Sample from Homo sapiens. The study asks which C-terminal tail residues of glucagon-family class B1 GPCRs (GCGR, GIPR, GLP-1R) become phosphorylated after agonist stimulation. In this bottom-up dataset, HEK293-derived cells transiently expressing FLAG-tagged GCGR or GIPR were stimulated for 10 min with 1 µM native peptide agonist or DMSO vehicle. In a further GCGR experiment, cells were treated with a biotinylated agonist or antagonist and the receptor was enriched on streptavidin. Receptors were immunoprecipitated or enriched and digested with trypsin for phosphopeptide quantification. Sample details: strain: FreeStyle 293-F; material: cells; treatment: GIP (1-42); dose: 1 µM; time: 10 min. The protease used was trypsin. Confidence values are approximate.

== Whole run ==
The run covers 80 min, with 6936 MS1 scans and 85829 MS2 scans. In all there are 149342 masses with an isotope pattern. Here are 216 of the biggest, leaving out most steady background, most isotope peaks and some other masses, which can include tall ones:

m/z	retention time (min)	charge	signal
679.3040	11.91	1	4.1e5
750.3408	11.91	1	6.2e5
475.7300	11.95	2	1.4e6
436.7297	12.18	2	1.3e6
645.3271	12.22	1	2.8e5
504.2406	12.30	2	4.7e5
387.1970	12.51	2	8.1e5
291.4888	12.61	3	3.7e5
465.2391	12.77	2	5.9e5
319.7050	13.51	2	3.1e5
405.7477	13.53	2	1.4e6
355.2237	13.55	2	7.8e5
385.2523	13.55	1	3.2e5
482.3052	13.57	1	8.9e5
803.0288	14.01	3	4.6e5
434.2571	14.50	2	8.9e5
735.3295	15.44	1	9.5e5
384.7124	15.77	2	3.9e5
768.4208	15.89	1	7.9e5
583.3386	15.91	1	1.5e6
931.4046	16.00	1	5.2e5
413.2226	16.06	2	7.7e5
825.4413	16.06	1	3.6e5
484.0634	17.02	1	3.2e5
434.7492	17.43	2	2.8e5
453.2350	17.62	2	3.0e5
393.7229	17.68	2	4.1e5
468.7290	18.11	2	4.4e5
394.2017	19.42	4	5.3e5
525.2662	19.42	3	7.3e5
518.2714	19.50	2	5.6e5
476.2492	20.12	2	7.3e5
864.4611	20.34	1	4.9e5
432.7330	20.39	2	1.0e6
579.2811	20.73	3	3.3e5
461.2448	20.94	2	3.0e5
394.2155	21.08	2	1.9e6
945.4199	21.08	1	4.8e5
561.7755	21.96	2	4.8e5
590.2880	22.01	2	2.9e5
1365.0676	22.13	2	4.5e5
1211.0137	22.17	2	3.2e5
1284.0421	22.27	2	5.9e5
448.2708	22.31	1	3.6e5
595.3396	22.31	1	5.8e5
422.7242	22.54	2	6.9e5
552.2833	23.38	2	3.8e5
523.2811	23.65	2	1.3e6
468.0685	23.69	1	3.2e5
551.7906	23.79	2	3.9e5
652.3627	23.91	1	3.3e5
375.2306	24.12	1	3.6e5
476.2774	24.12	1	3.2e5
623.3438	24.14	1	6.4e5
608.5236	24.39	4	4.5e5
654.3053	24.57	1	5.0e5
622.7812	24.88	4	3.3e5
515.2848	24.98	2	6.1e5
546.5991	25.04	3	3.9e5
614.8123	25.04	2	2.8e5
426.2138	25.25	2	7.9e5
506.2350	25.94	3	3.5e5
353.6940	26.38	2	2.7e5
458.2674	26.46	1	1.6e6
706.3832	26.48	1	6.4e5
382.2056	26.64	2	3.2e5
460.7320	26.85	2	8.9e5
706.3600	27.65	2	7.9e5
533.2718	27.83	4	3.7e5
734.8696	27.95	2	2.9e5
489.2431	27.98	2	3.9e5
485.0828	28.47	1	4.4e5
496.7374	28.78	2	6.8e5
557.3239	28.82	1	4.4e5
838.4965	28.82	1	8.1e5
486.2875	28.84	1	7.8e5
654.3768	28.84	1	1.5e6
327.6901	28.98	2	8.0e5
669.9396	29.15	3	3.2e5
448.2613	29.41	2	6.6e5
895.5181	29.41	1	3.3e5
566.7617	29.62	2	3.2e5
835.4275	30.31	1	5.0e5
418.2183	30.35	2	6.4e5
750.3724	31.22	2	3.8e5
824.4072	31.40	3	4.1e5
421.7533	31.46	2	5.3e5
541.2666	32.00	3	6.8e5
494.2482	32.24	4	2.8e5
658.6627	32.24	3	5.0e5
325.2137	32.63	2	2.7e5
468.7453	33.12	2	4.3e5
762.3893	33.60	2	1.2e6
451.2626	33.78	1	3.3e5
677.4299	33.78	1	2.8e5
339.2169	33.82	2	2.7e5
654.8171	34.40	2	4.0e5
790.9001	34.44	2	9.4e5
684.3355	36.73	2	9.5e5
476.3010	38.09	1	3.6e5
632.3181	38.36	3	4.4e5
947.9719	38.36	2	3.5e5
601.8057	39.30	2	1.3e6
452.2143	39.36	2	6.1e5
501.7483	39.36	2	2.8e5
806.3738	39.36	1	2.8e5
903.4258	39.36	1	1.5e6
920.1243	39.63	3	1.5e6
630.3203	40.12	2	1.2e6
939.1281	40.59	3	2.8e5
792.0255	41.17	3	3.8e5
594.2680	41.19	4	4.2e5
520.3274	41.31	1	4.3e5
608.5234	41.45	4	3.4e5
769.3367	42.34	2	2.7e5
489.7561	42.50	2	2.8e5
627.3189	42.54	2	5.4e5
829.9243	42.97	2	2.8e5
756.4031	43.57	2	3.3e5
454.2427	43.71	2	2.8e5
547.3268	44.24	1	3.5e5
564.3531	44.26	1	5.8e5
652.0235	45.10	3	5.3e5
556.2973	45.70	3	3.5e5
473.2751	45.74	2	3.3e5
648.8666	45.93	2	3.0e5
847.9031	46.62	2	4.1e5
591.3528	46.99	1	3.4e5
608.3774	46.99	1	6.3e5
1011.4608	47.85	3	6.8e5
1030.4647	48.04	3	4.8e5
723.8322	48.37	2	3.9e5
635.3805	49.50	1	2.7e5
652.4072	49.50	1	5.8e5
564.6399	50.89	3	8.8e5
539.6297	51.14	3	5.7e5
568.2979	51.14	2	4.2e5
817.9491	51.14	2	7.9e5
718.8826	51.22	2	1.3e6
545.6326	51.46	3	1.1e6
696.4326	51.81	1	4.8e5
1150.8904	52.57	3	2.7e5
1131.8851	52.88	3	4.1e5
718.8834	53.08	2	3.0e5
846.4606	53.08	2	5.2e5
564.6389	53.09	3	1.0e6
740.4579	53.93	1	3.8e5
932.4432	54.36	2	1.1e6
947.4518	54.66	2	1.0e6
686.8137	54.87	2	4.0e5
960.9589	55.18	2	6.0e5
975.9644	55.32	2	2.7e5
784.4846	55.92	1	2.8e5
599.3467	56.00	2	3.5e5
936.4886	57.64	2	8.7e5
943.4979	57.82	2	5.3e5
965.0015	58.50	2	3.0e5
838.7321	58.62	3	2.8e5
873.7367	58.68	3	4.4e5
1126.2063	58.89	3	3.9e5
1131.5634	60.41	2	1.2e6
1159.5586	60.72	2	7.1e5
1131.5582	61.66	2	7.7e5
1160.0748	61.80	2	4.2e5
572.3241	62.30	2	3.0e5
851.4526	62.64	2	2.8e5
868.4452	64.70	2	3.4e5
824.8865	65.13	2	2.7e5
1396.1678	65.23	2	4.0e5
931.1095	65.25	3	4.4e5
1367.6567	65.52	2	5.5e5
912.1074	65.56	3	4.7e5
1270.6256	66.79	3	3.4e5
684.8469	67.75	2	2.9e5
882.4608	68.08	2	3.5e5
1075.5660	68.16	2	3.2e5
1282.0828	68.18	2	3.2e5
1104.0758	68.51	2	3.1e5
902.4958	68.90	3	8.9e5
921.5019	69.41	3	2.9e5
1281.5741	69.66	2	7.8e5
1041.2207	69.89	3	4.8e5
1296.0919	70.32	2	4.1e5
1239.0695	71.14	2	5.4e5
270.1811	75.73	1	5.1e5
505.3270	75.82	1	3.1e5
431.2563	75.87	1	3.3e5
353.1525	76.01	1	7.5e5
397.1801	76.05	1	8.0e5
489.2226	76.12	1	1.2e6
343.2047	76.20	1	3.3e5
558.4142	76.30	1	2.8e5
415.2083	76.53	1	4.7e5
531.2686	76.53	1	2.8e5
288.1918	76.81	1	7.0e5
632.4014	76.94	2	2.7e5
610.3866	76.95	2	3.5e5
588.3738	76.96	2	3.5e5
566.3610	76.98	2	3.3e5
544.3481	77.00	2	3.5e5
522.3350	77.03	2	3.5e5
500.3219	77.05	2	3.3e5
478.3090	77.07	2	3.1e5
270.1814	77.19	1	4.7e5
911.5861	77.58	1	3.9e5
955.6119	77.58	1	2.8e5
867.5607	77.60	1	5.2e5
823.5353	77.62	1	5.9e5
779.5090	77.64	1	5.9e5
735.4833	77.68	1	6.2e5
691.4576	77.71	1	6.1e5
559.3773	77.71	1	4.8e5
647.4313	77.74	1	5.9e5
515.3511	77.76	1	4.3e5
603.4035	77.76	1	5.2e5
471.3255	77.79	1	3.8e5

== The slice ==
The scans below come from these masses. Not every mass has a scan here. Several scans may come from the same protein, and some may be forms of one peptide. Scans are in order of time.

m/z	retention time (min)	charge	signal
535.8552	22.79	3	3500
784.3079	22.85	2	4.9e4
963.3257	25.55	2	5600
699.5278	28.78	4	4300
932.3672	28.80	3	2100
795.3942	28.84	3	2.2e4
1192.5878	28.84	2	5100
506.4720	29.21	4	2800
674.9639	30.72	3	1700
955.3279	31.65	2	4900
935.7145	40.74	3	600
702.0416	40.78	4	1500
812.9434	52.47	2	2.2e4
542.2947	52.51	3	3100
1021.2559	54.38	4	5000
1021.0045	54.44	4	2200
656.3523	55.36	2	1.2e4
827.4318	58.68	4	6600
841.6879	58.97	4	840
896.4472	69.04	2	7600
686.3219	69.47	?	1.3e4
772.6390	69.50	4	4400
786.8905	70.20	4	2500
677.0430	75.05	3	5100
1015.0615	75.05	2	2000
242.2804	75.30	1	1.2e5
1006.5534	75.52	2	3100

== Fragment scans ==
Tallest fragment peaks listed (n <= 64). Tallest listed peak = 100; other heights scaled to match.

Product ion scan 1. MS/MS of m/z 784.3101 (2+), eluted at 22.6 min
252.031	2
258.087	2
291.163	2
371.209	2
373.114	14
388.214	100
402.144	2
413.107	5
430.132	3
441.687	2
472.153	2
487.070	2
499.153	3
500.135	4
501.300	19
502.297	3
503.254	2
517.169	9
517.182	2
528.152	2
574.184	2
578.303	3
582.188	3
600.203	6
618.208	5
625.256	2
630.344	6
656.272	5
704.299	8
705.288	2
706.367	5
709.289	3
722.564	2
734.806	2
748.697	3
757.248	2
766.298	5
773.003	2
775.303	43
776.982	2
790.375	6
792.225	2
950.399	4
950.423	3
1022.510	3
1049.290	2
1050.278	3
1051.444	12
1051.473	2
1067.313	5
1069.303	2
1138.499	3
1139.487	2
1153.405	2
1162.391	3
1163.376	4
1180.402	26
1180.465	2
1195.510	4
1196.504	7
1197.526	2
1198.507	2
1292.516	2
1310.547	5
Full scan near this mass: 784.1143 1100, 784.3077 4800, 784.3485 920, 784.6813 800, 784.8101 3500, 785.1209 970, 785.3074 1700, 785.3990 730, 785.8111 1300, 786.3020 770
Sequences that fit: {"C(cam)PDGSTC(cam)C(cam)ELPSGK": "99%"}
Fragment matches: 388.214 [y4], 775.303 [precursor-H2O++], 1180.402 [b10], 501.300 [y5], 373.114 [b3], 1051.444 [y9], 517.169 [b5], 704.299 [y13++], 630.344 [y6], 600.203 [b6-H2O], 790.375 [y7], 618.208 [b6], 1067.313 [b9], 1310.547 [y12], 950.399 [y8], 1195.510 [y11], 430.132 [b4], 1162.391 [b10-H2O], 499.153 [b5-H2O], 1138.499 [y10], 1049.290 [b9-H2O], 258.087 [b2], 291.163 [y3], 402.144 [a4], 1292.516 [y12-H2O]

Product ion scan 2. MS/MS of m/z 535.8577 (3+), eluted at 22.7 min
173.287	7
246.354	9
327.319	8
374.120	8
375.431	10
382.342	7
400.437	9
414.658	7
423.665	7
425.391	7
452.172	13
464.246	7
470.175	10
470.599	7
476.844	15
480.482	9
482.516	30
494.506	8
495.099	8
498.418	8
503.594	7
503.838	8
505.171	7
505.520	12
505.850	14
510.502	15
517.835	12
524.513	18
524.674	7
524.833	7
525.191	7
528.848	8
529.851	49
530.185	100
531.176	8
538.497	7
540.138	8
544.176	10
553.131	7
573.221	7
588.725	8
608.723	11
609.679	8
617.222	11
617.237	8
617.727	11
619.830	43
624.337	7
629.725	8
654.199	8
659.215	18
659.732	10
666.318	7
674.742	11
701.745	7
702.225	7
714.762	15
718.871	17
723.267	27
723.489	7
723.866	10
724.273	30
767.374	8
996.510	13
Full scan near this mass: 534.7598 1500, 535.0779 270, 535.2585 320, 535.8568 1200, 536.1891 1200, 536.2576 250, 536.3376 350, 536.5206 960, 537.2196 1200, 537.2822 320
Sequences that fit: {"C(cam)PDGSTC(cam)C(cam)ELPSGK + a calcium ion in place of two protons (+37.947 Da) (site open)": "35%"}
Fragment matches: 530.185 [precursor-NH3+++], 529.851 [precursor-H2O+++], 482.516 [y13+++], 723.267 [y13++], 714.762 [y13-NH3++], 674.742 [y12++], 608.723 [y11-NH3++], 588.725 [y10++], 617.237 [y11++], 414.658 [y7++]

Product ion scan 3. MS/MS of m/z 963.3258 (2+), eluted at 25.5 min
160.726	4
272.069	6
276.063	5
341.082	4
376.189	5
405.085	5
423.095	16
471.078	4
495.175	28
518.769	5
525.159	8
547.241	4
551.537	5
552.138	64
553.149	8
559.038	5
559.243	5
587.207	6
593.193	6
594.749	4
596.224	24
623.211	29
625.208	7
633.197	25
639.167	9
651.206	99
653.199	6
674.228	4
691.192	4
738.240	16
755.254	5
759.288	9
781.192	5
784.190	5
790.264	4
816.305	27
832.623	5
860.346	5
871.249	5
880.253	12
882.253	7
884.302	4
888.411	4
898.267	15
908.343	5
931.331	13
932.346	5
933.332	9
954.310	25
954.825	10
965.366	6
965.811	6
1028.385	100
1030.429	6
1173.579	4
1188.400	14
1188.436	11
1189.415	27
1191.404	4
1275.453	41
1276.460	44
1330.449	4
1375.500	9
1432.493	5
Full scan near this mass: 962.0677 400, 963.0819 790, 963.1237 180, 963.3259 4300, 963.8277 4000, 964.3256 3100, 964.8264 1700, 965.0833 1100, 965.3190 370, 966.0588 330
Sequences that fit: {"C(cam)DM(ox)EVSC(cam)PDGYTC(cam)C(cam)R": "99%"}
Fragment matches: 1028.385 [y8], 651.206 [b5], 552.138 [b4], 1276.460 [y10 isotope], 1275.453 [y10], 623.211 [a5], 495.175 [y3], 816.305 [y6], 954.310 [precursor-H2O++], 633.197 [b5-H2O], 596.224 [y4], 738.240 [b6], 423.095 [b3], 898.267 [b7], 1188.400 [y9], 931.331 [y7], 880.253 [b7-H2O], 954.825 [precursor-NH3++], 759.288 [y5], 587.207 [b5-CH4SO], 405.085 [b3-H2O], 276.063 [b2], 1330.449 [b11]

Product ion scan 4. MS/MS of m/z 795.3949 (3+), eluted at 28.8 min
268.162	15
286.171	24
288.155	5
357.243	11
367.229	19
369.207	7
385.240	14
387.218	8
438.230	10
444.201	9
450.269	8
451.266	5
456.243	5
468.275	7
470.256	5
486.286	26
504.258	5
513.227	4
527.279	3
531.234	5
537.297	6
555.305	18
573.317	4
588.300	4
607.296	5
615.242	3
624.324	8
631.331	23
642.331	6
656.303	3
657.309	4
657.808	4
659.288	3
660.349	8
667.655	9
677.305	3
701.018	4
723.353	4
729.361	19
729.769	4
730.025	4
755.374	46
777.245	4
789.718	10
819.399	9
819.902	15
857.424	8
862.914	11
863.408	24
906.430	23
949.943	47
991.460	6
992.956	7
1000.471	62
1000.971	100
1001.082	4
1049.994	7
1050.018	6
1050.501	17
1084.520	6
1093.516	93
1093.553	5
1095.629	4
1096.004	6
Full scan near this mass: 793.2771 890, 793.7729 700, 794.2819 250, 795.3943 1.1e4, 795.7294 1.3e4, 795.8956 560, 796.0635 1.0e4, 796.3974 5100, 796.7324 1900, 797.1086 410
Sequences that fit: {"VVSVTSSSQPVTC(cam)NVAHPATNTK": "90%"}
Fragment matches: 1000.971 [y19++ isotope], 1093.516 [y21++], 1000.471 [y19++], 949.943 [y18++], 755.374 [y14++], 486.286 [b5], 863.408 [y16++ isotope], 286.171 [b3], 631.331 [y6], 906.430 [y17++], 367.229 [b4-H2O], 555.305 [b6-H2O], 1050.501 [y20++ isotope], 819.902 [y15++ isotope], 268.162 [b3-H2O], 385.240 [b4], 862.914 [y16++], 357.243 [a4], 789.718 [precursor-NH3+++], 819.399 [y15++], 857.424 [b9-H2O], 660.349 [b7], 387.218 [VSVT internal], 1049.994 [y20++], 468.275 [b5-H2O], 1084.520 [y21-H2O++], 991.460 [y19-H2O++], 288.155 [SVT internal], 573.317 [b6], 657.808 [y12++ isotope], 657.309 [y12++]

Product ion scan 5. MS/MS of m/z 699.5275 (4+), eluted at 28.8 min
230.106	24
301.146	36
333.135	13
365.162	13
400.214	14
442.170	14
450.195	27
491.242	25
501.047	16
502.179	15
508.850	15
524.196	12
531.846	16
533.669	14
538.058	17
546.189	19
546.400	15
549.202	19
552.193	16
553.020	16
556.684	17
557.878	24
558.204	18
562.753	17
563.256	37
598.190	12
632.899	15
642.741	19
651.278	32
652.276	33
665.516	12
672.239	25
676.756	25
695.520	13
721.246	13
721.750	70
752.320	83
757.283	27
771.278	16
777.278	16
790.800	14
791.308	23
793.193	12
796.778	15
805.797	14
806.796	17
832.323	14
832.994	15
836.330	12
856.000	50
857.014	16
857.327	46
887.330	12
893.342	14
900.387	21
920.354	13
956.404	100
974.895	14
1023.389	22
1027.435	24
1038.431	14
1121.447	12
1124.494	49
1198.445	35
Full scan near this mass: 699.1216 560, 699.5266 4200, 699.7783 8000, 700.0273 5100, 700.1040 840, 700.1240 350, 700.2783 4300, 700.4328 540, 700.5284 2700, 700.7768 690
Sequences that fit: {"TQAVC(cam)C(cam)EDHIHC(cam)C(cam)PAGFTC(cam)DTQK": "99%"}
Fragment matches: 956.404 [y8], 752.320 [y6], 856.000 [y21+++], 1124.494 [y10], 301.146 [b3], 1198.445 [y19++], 651.278 [y5], 450.195 [y7++], 491.242 [y4], 557.878 [b13+++], 1027.435 [y9], 791.308 [y13++], 562.753 [y10++], 632.899 [b16+++], 400.214 [b4], 1038.431 [y17++], 832.323 [y20+++], 920.354 [b15++]

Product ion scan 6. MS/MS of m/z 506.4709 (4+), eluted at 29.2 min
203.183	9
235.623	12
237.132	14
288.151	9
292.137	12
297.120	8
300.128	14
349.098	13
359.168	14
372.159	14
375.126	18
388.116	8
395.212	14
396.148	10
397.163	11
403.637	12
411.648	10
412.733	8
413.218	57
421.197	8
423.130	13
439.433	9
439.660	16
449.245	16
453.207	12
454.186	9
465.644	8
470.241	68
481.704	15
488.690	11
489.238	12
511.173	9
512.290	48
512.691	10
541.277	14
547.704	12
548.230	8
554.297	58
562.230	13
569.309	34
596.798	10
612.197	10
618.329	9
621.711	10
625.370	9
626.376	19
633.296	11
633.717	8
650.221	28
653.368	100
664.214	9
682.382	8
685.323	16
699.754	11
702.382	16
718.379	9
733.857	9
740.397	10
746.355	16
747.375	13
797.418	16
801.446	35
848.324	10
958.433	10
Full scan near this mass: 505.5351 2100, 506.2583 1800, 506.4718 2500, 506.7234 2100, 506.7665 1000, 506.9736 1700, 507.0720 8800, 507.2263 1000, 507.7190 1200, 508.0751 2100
Sequences that fit: {"VHC(cam)C(cam)PH(cam)GAFC(cam)DLVHTR": "65%"}
Fragment matches: 413.218 [y3], 512.290 [y4], 685.323 [y11++], 481.704 [y15++++], 395.212 [y3-H2O], 237.132 [b2], 562.230 [b9++], 423.130 [FC(cam)D internal], 699.754 [b11++], 397.163 [b3], 488.690 [b8++], 612.197 [C(cam)C(cam)PH(cam) internal], 740.397 [y6], 848.324 [b6], 625.370 [y5], 733.857 [y12++]

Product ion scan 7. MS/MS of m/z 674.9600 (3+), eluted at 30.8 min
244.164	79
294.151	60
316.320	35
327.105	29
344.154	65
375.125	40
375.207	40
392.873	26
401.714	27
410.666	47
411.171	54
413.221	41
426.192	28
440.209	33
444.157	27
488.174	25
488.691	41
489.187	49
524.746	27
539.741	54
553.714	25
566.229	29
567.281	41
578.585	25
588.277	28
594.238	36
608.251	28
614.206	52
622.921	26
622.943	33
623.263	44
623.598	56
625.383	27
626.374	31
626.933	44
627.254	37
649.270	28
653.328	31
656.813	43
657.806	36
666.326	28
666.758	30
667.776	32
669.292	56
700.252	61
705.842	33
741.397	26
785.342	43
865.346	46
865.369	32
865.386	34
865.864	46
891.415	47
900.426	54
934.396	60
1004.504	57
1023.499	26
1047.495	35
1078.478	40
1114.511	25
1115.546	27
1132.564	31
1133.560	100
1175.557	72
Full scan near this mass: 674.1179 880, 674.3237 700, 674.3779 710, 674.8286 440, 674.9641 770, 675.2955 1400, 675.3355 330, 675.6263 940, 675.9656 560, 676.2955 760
Sequences that fit: {"(cam)-VHC(cam)C(cam)PHGAFC(cam)DLVHTR": "45%", "VH(cam)C(cam)C(cam)PHGAFC(cam)DLVHTR": "25%"}
Localization is not certain.
Fragment matches under the best match: 1175.557 [y10], 294.151 [b2], 669.292 [precursor-NH3+++], 900.426 [y7], 614.206 [b4], 865.346 [b14-H2O++], 865.864 [y14++ isotope], 656.813 [y11++], 785.342 [y13++], 488.691 [b8++], 413.221 [y3], 1047.495 [y8], 865.369 [y14++], 426.192 [a3], 588.277 [y10++], 625.383 [y5]

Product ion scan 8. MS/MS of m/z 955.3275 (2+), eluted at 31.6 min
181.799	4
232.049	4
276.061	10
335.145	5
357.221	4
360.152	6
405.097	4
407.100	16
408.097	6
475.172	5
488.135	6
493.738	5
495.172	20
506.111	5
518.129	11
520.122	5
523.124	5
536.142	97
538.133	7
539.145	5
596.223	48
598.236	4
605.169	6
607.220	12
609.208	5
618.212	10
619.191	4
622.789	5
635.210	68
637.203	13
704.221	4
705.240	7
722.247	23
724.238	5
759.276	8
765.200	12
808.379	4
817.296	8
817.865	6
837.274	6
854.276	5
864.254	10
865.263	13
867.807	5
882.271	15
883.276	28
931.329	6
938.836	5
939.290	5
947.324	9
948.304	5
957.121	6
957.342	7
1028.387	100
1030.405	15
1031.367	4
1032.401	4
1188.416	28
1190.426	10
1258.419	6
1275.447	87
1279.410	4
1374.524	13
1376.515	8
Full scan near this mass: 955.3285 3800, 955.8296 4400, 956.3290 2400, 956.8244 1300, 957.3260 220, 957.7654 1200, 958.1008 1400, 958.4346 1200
Relative to scan 3, this peptide measures about 16.00 Da lighter. Recurring here: that scan's b2, y3, y4, y5, y7, y8, y9 and y10. Shifted by that mass: scan 3's b3 to 407.100, b4 to 536.142, b5 to 635.210, b6 to 722.247, b7 to 882.271.
Sequences that fit: {"C(cam)DMEVSC(cam)PDGYTC(cam)C(cam)R": "99%"}
Fragment matches: 1028.387 [y8], 536.142 [b4], 1275.447 [y10], 635.210 [b5], 596.223 [y4], 1188.416 [y9], 722.247 [b6], 495.172 [y3], 407.100 [b3], 882.271 [b7], 1374.524 [y11], 518.129 [b4-H2O], 864.254 [b7-H2O], 276.061 [b2], 759.276 [y5], 931.329 [y7], 360.152 [MEV internal], 1258.419 [y10-NH3], 335.145 [y2], 854.276 [a7], 704.221 [b6-H2O]

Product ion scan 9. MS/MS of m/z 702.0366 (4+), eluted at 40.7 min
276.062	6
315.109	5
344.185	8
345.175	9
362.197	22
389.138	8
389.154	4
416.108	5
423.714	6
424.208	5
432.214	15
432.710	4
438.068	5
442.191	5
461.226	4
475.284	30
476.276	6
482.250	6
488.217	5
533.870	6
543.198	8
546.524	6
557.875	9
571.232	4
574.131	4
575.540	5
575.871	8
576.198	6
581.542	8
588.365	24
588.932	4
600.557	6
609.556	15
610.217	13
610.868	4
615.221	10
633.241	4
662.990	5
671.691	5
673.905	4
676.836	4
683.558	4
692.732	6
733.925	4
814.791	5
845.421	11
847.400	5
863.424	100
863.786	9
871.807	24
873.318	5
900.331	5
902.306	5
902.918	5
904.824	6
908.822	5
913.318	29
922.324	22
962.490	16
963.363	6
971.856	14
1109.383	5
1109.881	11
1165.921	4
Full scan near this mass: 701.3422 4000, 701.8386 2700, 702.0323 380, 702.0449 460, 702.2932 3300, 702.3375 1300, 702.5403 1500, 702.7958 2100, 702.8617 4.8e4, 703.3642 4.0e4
Sequences that fit: {"ATC(cam)C(cam)SDHLHC(cam)C(cam)PQDTVC(cam)DLIQSK": "90%"}
Fragment matches: 863.424 [y7], 475.284 [y4], 913.318 [b15-H2O++], 588.365 [y5], 871.807 [b14++], 922.324 [b15++], 362.197 [y3], 962.490 [y8], 432.214 [y7++], 971.856 [b16++], 1109.881 [b18++ isotope], 845.421 [y7-H2O], 615.221 [b15+++], 345.175 [y3-NH3], 581.542 [b14+++], 344.185 [y3-H2O], 543.198 [b13+++], 692.732 [b11-H2O++], 963.363 [b16-NH3++], 276.062 [C(cam)D internal], 1109.383 [b18++], 315.109 [b3-H2O], 488.217 [VC(cam)DL internal], 442.191 [PQDT internal], 1165.921 [b19++]

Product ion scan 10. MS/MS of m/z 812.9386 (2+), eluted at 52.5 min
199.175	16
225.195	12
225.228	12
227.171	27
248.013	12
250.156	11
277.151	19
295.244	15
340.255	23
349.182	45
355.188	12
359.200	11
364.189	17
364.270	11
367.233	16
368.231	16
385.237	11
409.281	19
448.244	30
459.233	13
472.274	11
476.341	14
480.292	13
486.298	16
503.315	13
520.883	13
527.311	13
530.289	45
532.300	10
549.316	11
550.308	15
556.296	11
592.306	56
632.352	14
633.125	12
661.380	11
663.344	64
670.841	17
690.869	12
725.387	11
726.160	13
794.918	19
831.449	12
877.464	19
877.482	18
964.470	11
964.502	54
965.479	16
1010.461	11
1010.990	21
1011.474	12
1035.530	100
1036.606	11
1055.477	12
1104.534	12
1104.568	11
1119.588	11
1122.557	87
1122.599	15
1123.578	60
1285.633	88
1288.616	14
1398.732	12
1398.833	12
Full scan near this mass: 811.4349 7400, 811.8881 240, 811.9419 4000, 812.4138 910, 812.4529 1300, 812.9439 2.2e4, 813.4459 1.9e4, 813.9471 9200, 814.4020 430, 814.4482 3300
Sequences that fit: {"LLIYSASTLASGVSSR": "99%"}
Fragment matches: 1035.530 [y11], 1285.633 [y13], 1122.557 [y12], 663.344 [y7], 592.306 [y6], 964.502 [y10], 349.182 [y3], 448.244 [y4], 340.255 [b3], 277.151 [IY internal], 877.482 [y9], 503.315 [b4], 1398.732 [y14], 831.449 [b8-H2O], 690.869 [y14-H2O++], 661.380 [b6], 1104.568 [y12-H2O]

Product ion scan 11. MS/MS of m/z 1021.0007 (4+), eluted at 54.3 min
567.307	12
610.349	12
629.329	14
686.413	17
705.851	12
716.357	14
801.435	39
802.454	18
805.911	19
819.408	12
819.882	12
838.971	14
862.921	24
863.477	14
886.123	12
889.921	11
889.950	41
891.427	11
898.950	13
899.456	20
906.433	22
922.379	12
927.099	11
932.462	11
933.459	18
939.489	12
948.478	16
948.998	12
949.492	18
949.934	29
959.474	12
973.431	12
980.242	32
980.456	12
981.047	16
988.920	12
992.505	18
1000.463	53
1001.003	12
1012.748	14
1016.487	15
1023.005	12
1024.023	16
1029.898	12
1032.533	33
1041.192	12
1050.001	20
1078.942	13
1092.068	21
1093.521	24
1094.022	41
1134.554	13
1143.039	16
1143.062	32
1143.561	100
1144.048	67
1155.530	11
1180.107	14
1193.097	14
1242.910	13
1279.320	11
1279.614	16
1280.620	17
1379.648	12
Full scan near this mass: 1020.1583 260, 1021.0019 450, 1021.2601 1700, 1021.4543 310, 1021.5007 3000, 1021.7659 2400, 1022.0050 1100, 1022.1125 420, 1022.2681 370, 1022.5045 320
Against scan 4, this peptide measures about 1696.81 Da heavier. Shared peaks include scan 4's y15++, y16++, y17++, y18++, y19++, y20++ and y21++.
Sequences that fit: {"TFPSVRQSSGLYSLSSVVSVTSSSQPVTC(cam)NVAHPATNTK": "90%"}
Fragment matches: 1143.561 [b11-NH3], 1000.463 [y19++], 889.950 [b17-H2O++], 1094.022 [y21++ isotope], 1032.533 [b20-H2O++], 1143.062 [y22++], 949.934 [y18++], 862.921 [y16++], 1093.521 [y21++], 906.433 [y17++], 1092.068 [b21++], 1050.001 [y20++], 899.456 [b17++ isotope], 805.911 [b15++], 948.478 [b18++], 1279.614 [y25++], 1016.487 [precursor-H2O++++], 898.950 [b17++], 1134.554 [y22-NH3++], 705.851 [b13++], 939.489 [b18-H2O++], 819.408 [y15++]

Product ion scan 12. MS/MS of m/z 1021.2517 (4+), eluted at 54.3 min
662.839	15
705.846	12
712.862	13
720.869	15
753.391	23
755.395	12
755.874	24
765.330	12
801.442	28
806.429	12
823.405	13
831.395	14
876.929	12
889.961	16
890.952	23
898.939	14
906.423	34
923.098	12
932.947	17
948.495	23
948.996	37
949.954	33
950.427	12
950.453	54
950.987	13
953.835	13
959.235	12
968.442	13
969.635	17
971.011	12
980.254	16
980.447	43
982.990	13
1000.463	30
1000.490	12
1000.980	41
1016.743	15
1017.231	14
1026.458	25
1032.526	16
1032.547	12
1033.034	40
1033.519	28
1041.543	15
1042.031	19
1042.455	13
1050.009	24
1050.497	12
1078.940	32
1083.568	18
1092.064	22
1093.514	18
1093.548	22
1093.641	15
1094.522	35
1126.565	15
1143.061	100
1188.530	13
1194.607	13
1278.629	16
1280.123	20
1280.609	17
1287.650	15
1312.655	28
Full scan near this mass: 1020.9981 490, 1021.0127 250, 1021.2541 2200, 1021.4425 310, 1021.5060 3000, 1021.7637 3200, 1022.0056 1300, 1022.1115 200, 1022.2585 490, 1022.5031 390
Sequences that fit: {"TFPSVRQSSGLYSLSSVVSVTSSSQPVTC(cam)NVAHPATNTK selected as M+1": "25%", "TFPSVRQSSGLYSLSSVVSVTSSSQPVTC(cam)NVAHPATN(deam)TK": "5%", "TFPSVRQSSGLYSLSSVVSVTSSSQPVTC(cam)N(deam)VAHPATNTK": "5%"}
Fragment matches under the best match: 1143.061 [y22++], 950.453 [y18++ isotope], 1033.034 [b20-NH3++], 948.996 [b18++ isotope], 906.423 [y17++], 949.954 [y18++], 1050.009 [y20++], 948.495 [b18++], 753.391 [b14-H2O++], 1092.064 [b21++], 1093.514 [y21++], 1083.568 [b21-NH3++], 1278.629 [b37+++], 889.961 [b17-H2O++], 1016.743 [precursor-NH3++++], 1041.543 [b20++], 1126.565 [b22-H2O++], 982.990 [b19-H2O++], 1032.547 [b20-H2O++], 705.846 [b13++], 1000.490 [y19++]

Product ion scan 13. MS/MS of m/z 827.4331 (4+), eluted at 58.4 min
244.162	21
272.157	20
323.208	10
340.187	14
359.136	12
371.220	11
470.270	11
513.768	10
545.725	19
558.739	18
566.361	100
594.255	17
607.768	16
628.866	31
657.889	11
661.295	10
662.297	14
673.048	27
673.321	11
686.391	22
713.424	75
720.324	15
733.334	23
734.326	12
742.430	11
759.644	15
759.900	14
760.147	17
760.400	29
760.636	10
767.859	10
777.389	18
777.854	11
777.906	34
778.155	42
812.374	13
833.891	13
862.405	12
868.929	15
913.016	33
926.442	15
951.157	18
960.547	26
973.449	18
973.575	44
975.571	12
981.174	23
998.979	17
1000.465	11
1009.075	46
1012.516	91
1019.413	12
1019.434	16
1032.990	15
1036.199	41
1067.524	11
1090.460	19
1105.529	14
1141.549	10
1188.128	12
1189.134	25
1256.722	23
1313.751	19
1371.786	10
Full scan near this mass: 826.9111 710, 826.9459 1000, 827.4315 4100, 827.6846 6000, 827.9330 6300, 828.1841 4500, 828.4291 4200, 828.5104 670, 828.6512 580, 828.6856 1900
Sequences that fit: {"TVAPSTC(cam)SKPTC(cam)PPPELLGGPSVFIFPPKPK": "90%"}
Fragment matches: 566.361 [y5], 1012.516 [y28+++], 713.424 [y6], 1009.075 [y19++], 973.575 [y8], 1036.199 [y29+++], 628.866 [y11++], 760.400 [y28++++ 3rd isotope], 673.048 [y19+++], 960.547 [y18++], 1256.722 [y11], 244.162 [y2], 272.157 [b3], 1313.751 [y12], 951.157 [y26+++], 760.147 [y28++++ 2nd isotope], 759.644 [y28++++], 759.900 [y28++++ isotope], 1188.128 [y22++], 359.136 [PTC(cam) internal], 734.326 [b14-NH3++], 742.430 [y14++], 470.270 [FPPK internal]

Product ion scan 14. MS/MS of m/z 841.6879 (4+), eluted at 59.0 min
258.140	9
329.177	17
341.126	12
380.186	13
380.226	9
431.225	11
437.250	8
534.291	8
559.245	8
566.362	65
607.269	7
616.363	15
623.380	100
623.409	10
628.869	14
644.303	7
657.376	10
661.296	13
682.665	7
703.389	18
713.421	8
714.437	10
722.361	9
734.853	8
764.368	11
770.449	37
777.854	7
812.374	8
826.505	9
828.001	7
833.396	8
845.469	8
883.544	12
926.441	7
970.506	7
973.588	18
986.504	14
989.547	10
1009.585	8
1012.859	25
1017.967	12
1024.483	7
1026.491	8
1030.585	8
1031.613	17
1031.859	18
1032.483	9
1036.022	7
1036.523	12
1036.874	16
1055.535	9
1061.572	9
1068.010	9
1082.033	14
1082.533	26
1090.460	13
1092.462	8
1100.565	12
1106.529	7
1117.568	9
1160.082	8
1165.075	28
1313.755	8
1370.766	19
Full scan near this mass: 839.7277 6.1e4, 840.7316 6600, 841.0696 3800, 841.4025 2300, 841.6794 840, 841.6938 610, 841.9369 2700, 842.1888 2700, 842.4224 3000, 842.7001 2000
Sequences that fit: {"(cam)-TVAPSTC(cam)SKPTC(cam)PPPELLGGPSVFIFPPKPK": "35%"}
Fragment matches: 566.362 [y5], 1370.766 [y13], 973.588 [y8], 329.177 [b3], 628.869 [y11++], 657.376 [y12++], 826.505 [y7], 258.140 [b2], 1313.755 [y12], 713.421 [y6]

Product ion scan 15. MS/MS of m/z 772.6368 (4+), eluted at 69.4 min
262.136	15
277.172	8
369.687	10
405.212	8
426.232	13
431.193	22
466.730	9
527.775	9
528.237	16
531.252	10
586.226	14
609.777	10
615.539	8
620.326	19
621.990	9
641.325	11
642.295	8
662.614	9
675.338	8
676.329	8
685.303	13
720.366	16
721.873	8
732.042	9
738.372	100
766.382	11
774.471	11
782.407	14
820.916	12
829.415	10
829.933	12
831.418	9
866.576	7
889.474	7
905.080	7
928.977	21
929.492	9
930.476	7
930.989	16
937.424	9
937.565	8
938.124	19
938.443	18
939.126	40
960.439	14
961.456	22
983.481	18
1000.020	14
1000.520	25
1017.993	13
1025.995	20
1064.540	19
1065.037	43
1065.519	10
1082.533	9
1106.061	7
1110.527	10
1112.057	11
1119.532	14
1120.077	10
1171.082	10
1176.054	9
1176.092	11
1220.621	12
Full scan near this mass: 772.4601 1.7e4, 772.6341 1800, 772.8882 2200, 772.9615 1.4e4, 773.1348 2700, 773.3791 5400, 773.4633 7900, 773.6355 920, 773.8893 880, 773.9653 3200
Sequences that fit: {"FKPDC(cam)VNVEEVLPHWLSWLPLHEDK": "99%"}
Fragment matches: 738.372 [y6], 1065.037 [y17++ isotope], 1000.520 [y16++ isotope], 431.193 [b7++], 1025.995 [b17++], 938.124 [y23+++], 1064.540 [y17++], 720.366 [y6-H2O], 528.237 [y4], 262.136 [y2], 586.226 [PDC(cam)VN internal], 1000.020 [y16++], 960.439 [b8], 426.232 [y7++], 1220.621 [y20++], 820.916 [y13-NH3++], 641.325 [y5], 369.687 [y6++], 1171.082 [y19++], 609.777 [b10++], 829.415 [y13++], 1110.527 [b18-NH3++]

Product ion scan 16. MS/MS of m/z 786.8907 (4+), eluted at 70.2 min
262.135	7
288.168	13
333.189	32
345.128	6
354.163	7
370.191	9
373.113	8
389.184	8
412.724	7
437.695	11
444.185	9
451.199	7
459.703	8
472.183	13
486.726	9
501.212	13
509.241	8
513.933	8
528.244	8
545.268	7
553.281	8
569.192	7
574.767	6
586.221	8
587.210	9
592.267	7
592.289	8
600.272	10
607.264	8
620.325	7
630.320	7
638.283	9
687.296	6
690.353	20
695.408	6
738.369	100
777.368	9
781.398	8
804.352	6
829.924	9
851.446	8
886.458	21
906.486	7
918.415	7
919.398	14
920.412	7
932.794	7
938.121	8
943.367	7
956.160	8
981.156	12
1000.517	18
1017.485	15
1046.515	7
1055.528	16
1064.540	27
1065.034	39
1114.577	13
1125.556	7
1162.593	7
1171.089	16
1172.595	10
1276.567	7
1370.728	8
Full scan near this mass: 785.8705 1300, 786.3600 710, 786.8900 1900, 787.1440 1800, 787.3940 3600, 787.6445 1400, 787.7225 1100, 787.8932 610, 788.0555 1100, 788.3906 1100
Sequences that fit: {"(cam)-FKPDC(cam)VNVEEVLPHWLSWLPLHEDK": "35%"}
Fragment matches: 738.369 [y6], 1065.034 [y17++ isotope], 333.189 [b2], 1064.540 [y17++], 1171.089 [y19++], 1055.528 [y17-H2O++], 1017.485 [b8], 501.212 [KPDC(cam) internal], 472.183 [PDC(cam)V internal], 638.283 [b10++], 373.113 [PDC(cam) internal], 509.241 [b8++], 851.446 [y7], 459.703 [b7++], 938.121 [y23+++], 586.221 [PDC(cam)VN internal], 553.281 [y13+++], 528.244 [y4], 451.199 [b7-NH3++], 545.268 [b4], 918.415 [b7], 1162.593 [y19-NH3++], 592.267 [PLHED internal], 262.135 [y2], 687.296 [b5-H2O], 804.352 [b6]

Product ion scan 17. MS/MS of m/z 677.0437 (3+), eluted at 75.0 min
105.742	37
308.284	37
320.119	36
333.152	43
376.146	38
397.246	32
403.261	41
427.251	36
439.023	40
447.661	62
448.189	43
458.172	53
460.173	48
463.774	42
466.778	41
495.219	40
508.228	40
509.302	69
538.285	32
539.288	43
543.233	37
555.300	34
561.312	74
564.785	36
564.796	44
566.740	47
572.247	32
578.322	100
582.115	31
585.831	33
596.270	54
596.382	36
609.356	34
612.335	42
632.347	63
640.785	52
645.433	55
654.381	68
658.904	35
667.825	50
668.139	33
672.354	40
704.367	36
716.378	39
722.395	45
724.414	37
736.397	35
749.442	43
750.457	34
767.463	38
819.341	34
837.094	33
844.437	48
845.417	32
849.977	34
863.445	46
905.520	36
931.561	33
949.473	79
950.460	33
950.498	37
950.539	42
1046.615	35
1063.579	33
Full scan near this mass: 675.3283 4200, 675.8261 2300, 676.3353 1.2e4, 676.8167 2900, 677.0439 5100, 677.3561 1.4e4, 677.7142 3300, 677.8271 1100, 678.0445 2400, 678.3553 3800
Sequences that fit: {"QLALEVIVTLSETAAAMLR": "90%"}
Fragment matches: 949.473 [y9], 561.312 [y5], 654.381 [b6], 632.347 [y6], 844.437 [y8-H2O], 749.442 [b7-H2O], 950.539 [b9-NH3], 716.378 [y7-NH3], 767.463 [b7], 427.251 [LALE internal], 849.977 [y16-H2O++], 538.285 [b5-NH3], 845.417 [y8-NH3]

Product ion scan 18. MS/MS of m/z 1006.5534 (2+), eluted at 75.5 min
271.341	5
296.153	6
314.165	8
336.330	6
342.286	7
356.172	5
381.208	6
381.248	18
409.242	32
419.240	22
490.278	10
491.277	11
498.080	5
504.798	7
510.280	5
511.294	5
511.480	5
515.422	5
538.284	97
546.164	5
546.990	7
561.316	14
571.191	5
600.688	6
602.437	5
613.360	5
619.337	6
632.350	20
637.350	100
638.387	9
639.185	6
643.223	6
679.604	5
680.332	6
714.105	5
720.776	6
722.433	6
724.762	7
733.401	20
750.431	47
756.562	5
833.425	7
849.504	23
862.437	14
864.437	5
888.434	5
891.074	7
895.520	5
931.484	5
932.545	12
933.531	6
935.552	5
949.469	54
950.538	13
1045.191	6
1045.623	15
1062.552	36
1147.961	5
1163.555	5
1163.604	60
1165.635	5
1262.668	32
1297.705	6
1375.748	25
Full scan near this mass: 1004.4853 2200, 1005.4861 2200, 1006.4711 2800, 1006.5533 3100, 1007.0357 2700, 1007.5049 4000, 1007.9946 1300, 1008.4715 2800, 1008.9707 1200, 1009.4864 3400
Compared with scan 17, this peptide measures about 17.02 Da lighter. The peaks in common include that scan's y5, y6 and y9. Shifted by that mass: scan 17's b6 to 637.350, b7 to 750.431.
Sequences that fit: {"(pyro)-QLALEVIVTLSETAAAMLR": "99%"}
Fragment matches: 637.350 [b6], 538.284 [b5], 1163.604 [y11], 949.469 [y9], 750.431 [b7], 1062.552 [y10], 409.242 [b4], 1262.668 [y12], 1375.748 [y13], 849.504 [b8], 419.240 [y3], 733.401 [y7], 632.350 [y6], 381.248 [a4], 1045.623 [b10-H2O], 561.316 [y5], 862.437 [y8], 950.538 [b9], 932.545 [b9-H2O], 490.278 [y4], 619.337 [b6-H2O], 933.531 [b9-NH3]

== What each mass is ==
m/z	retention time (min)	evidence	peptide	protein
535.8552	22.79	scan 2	C(cam)PDGSTC(cam)C(cam)ELPSGK, carrying a calcium ion in place of two protons (+37.947 Da) at an undetermined site (only a guess)	GRN, if the peptide is right
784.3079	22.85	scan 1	C(cam)PDGSTC(cam)C(cam)ELPSGK	GRN
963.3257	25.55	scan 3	C(cam)DM(ox)EVSC(cam)PDGYTC(cam)C(cam)R	GRN
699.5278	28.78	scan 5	TQAVC(cam)C(cam)EDHIHC(cam)C(cam)PAGFTC(cam)DTQK	GRN
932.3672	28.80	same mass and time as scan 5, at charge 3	TQAVC(cam)C(cam)EDHIHC(cam)C(cam)PAGFTC(cam)DTQK	GRN
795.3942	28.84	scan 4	VVSVTSSSQPVTC(cam)NVAHPATNTK	-
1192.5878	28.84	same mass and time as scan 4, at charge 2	VVSVTSSSQPVTC(cam)NVAHPATNTK	-
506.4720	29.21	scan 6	VHC(cam)C(cam)PH(cam)GAFC(cam)DLVHTR (uncertain)	GRN, if the peptide is right
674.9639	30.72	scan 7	(cam)-VHC(cam)C(cam)PHGAFC(cam)DLVHTR (only a guess)	GRN, if the peptide is right
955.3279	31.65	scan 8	C(cam)DMEVSC(cam)PDGYTC(cam)C(cam)R	GRN
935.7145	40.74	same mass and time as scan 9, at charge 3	ATC(cam)C(cam)SDHLHC(cam)C(cam)PQDTVC(cam)DLIQSK	GRN
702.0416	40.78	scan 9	ATC(cam)C(cam)SDHLHC(cam)C(cam)PQDTVC(cam)DLIQSK	GRN
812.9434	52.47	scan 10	LLIYSASTLASGVSSR	-
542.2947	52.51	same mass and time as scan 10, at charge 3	LLIYSASTLASGVSSR	-
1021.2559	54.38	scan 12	TFPSVRQSSGLYSLSSVVSVTSSSQPVTC(cam)NVAHPATNTK selected as M+1 (only a guess)	-
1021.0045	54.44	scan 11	TFPSVRQSSGLYSLSSVVSVTSSSQPVTC(cam)NVAHPATNTK	-
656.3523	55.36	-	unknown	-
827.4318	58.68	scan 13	TVAPSTC(cam)SKPTC(cam)PPPELLGGPSVFIFPPKPK	-
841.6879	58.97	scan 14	(cam)-TVAPSTC(cam)SKPTC(cam)PPPELLGGPSVFIFPPKPK (only a guess)	-
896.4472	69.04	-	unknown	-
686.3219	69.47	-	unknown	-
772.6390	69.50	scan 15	FKPDC(cam)VNVEEVLPHWLSWLPLHEDK	IPO5
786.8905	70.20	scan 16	(cam)-FKPDC(cam)VNVEEVLPHWLSWLPLHEDK (only a guess)	IPO5, if the peptide is right
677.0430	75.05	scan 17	QLALEVIVTLSETAAAMLR	IPO5
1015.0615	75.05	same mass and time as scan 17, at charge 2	QLALEVIVTLSETAAAMLR	IPO5
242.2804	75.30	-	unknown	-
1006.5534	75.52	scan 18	(pyro)-QLALEVIVTLSETAAAMLR	IPO5

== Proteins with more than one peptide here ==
- Scans 1, 3, 5, 8 and 9: 4 peptides of Progranulin (GRN, P28799). These scans cover residues 215-228, 237-259, 284-298 and 310-332 of its 593 residues. Scans 2, 6 and 7 may belong here too.
- Scans 15, 17 and 18: 2 peptides of Importin-5 (IPO5, O00410). These scans cover residues 277-295 and 982-1006 of its 1097 residues. Scan 16 may belong here too.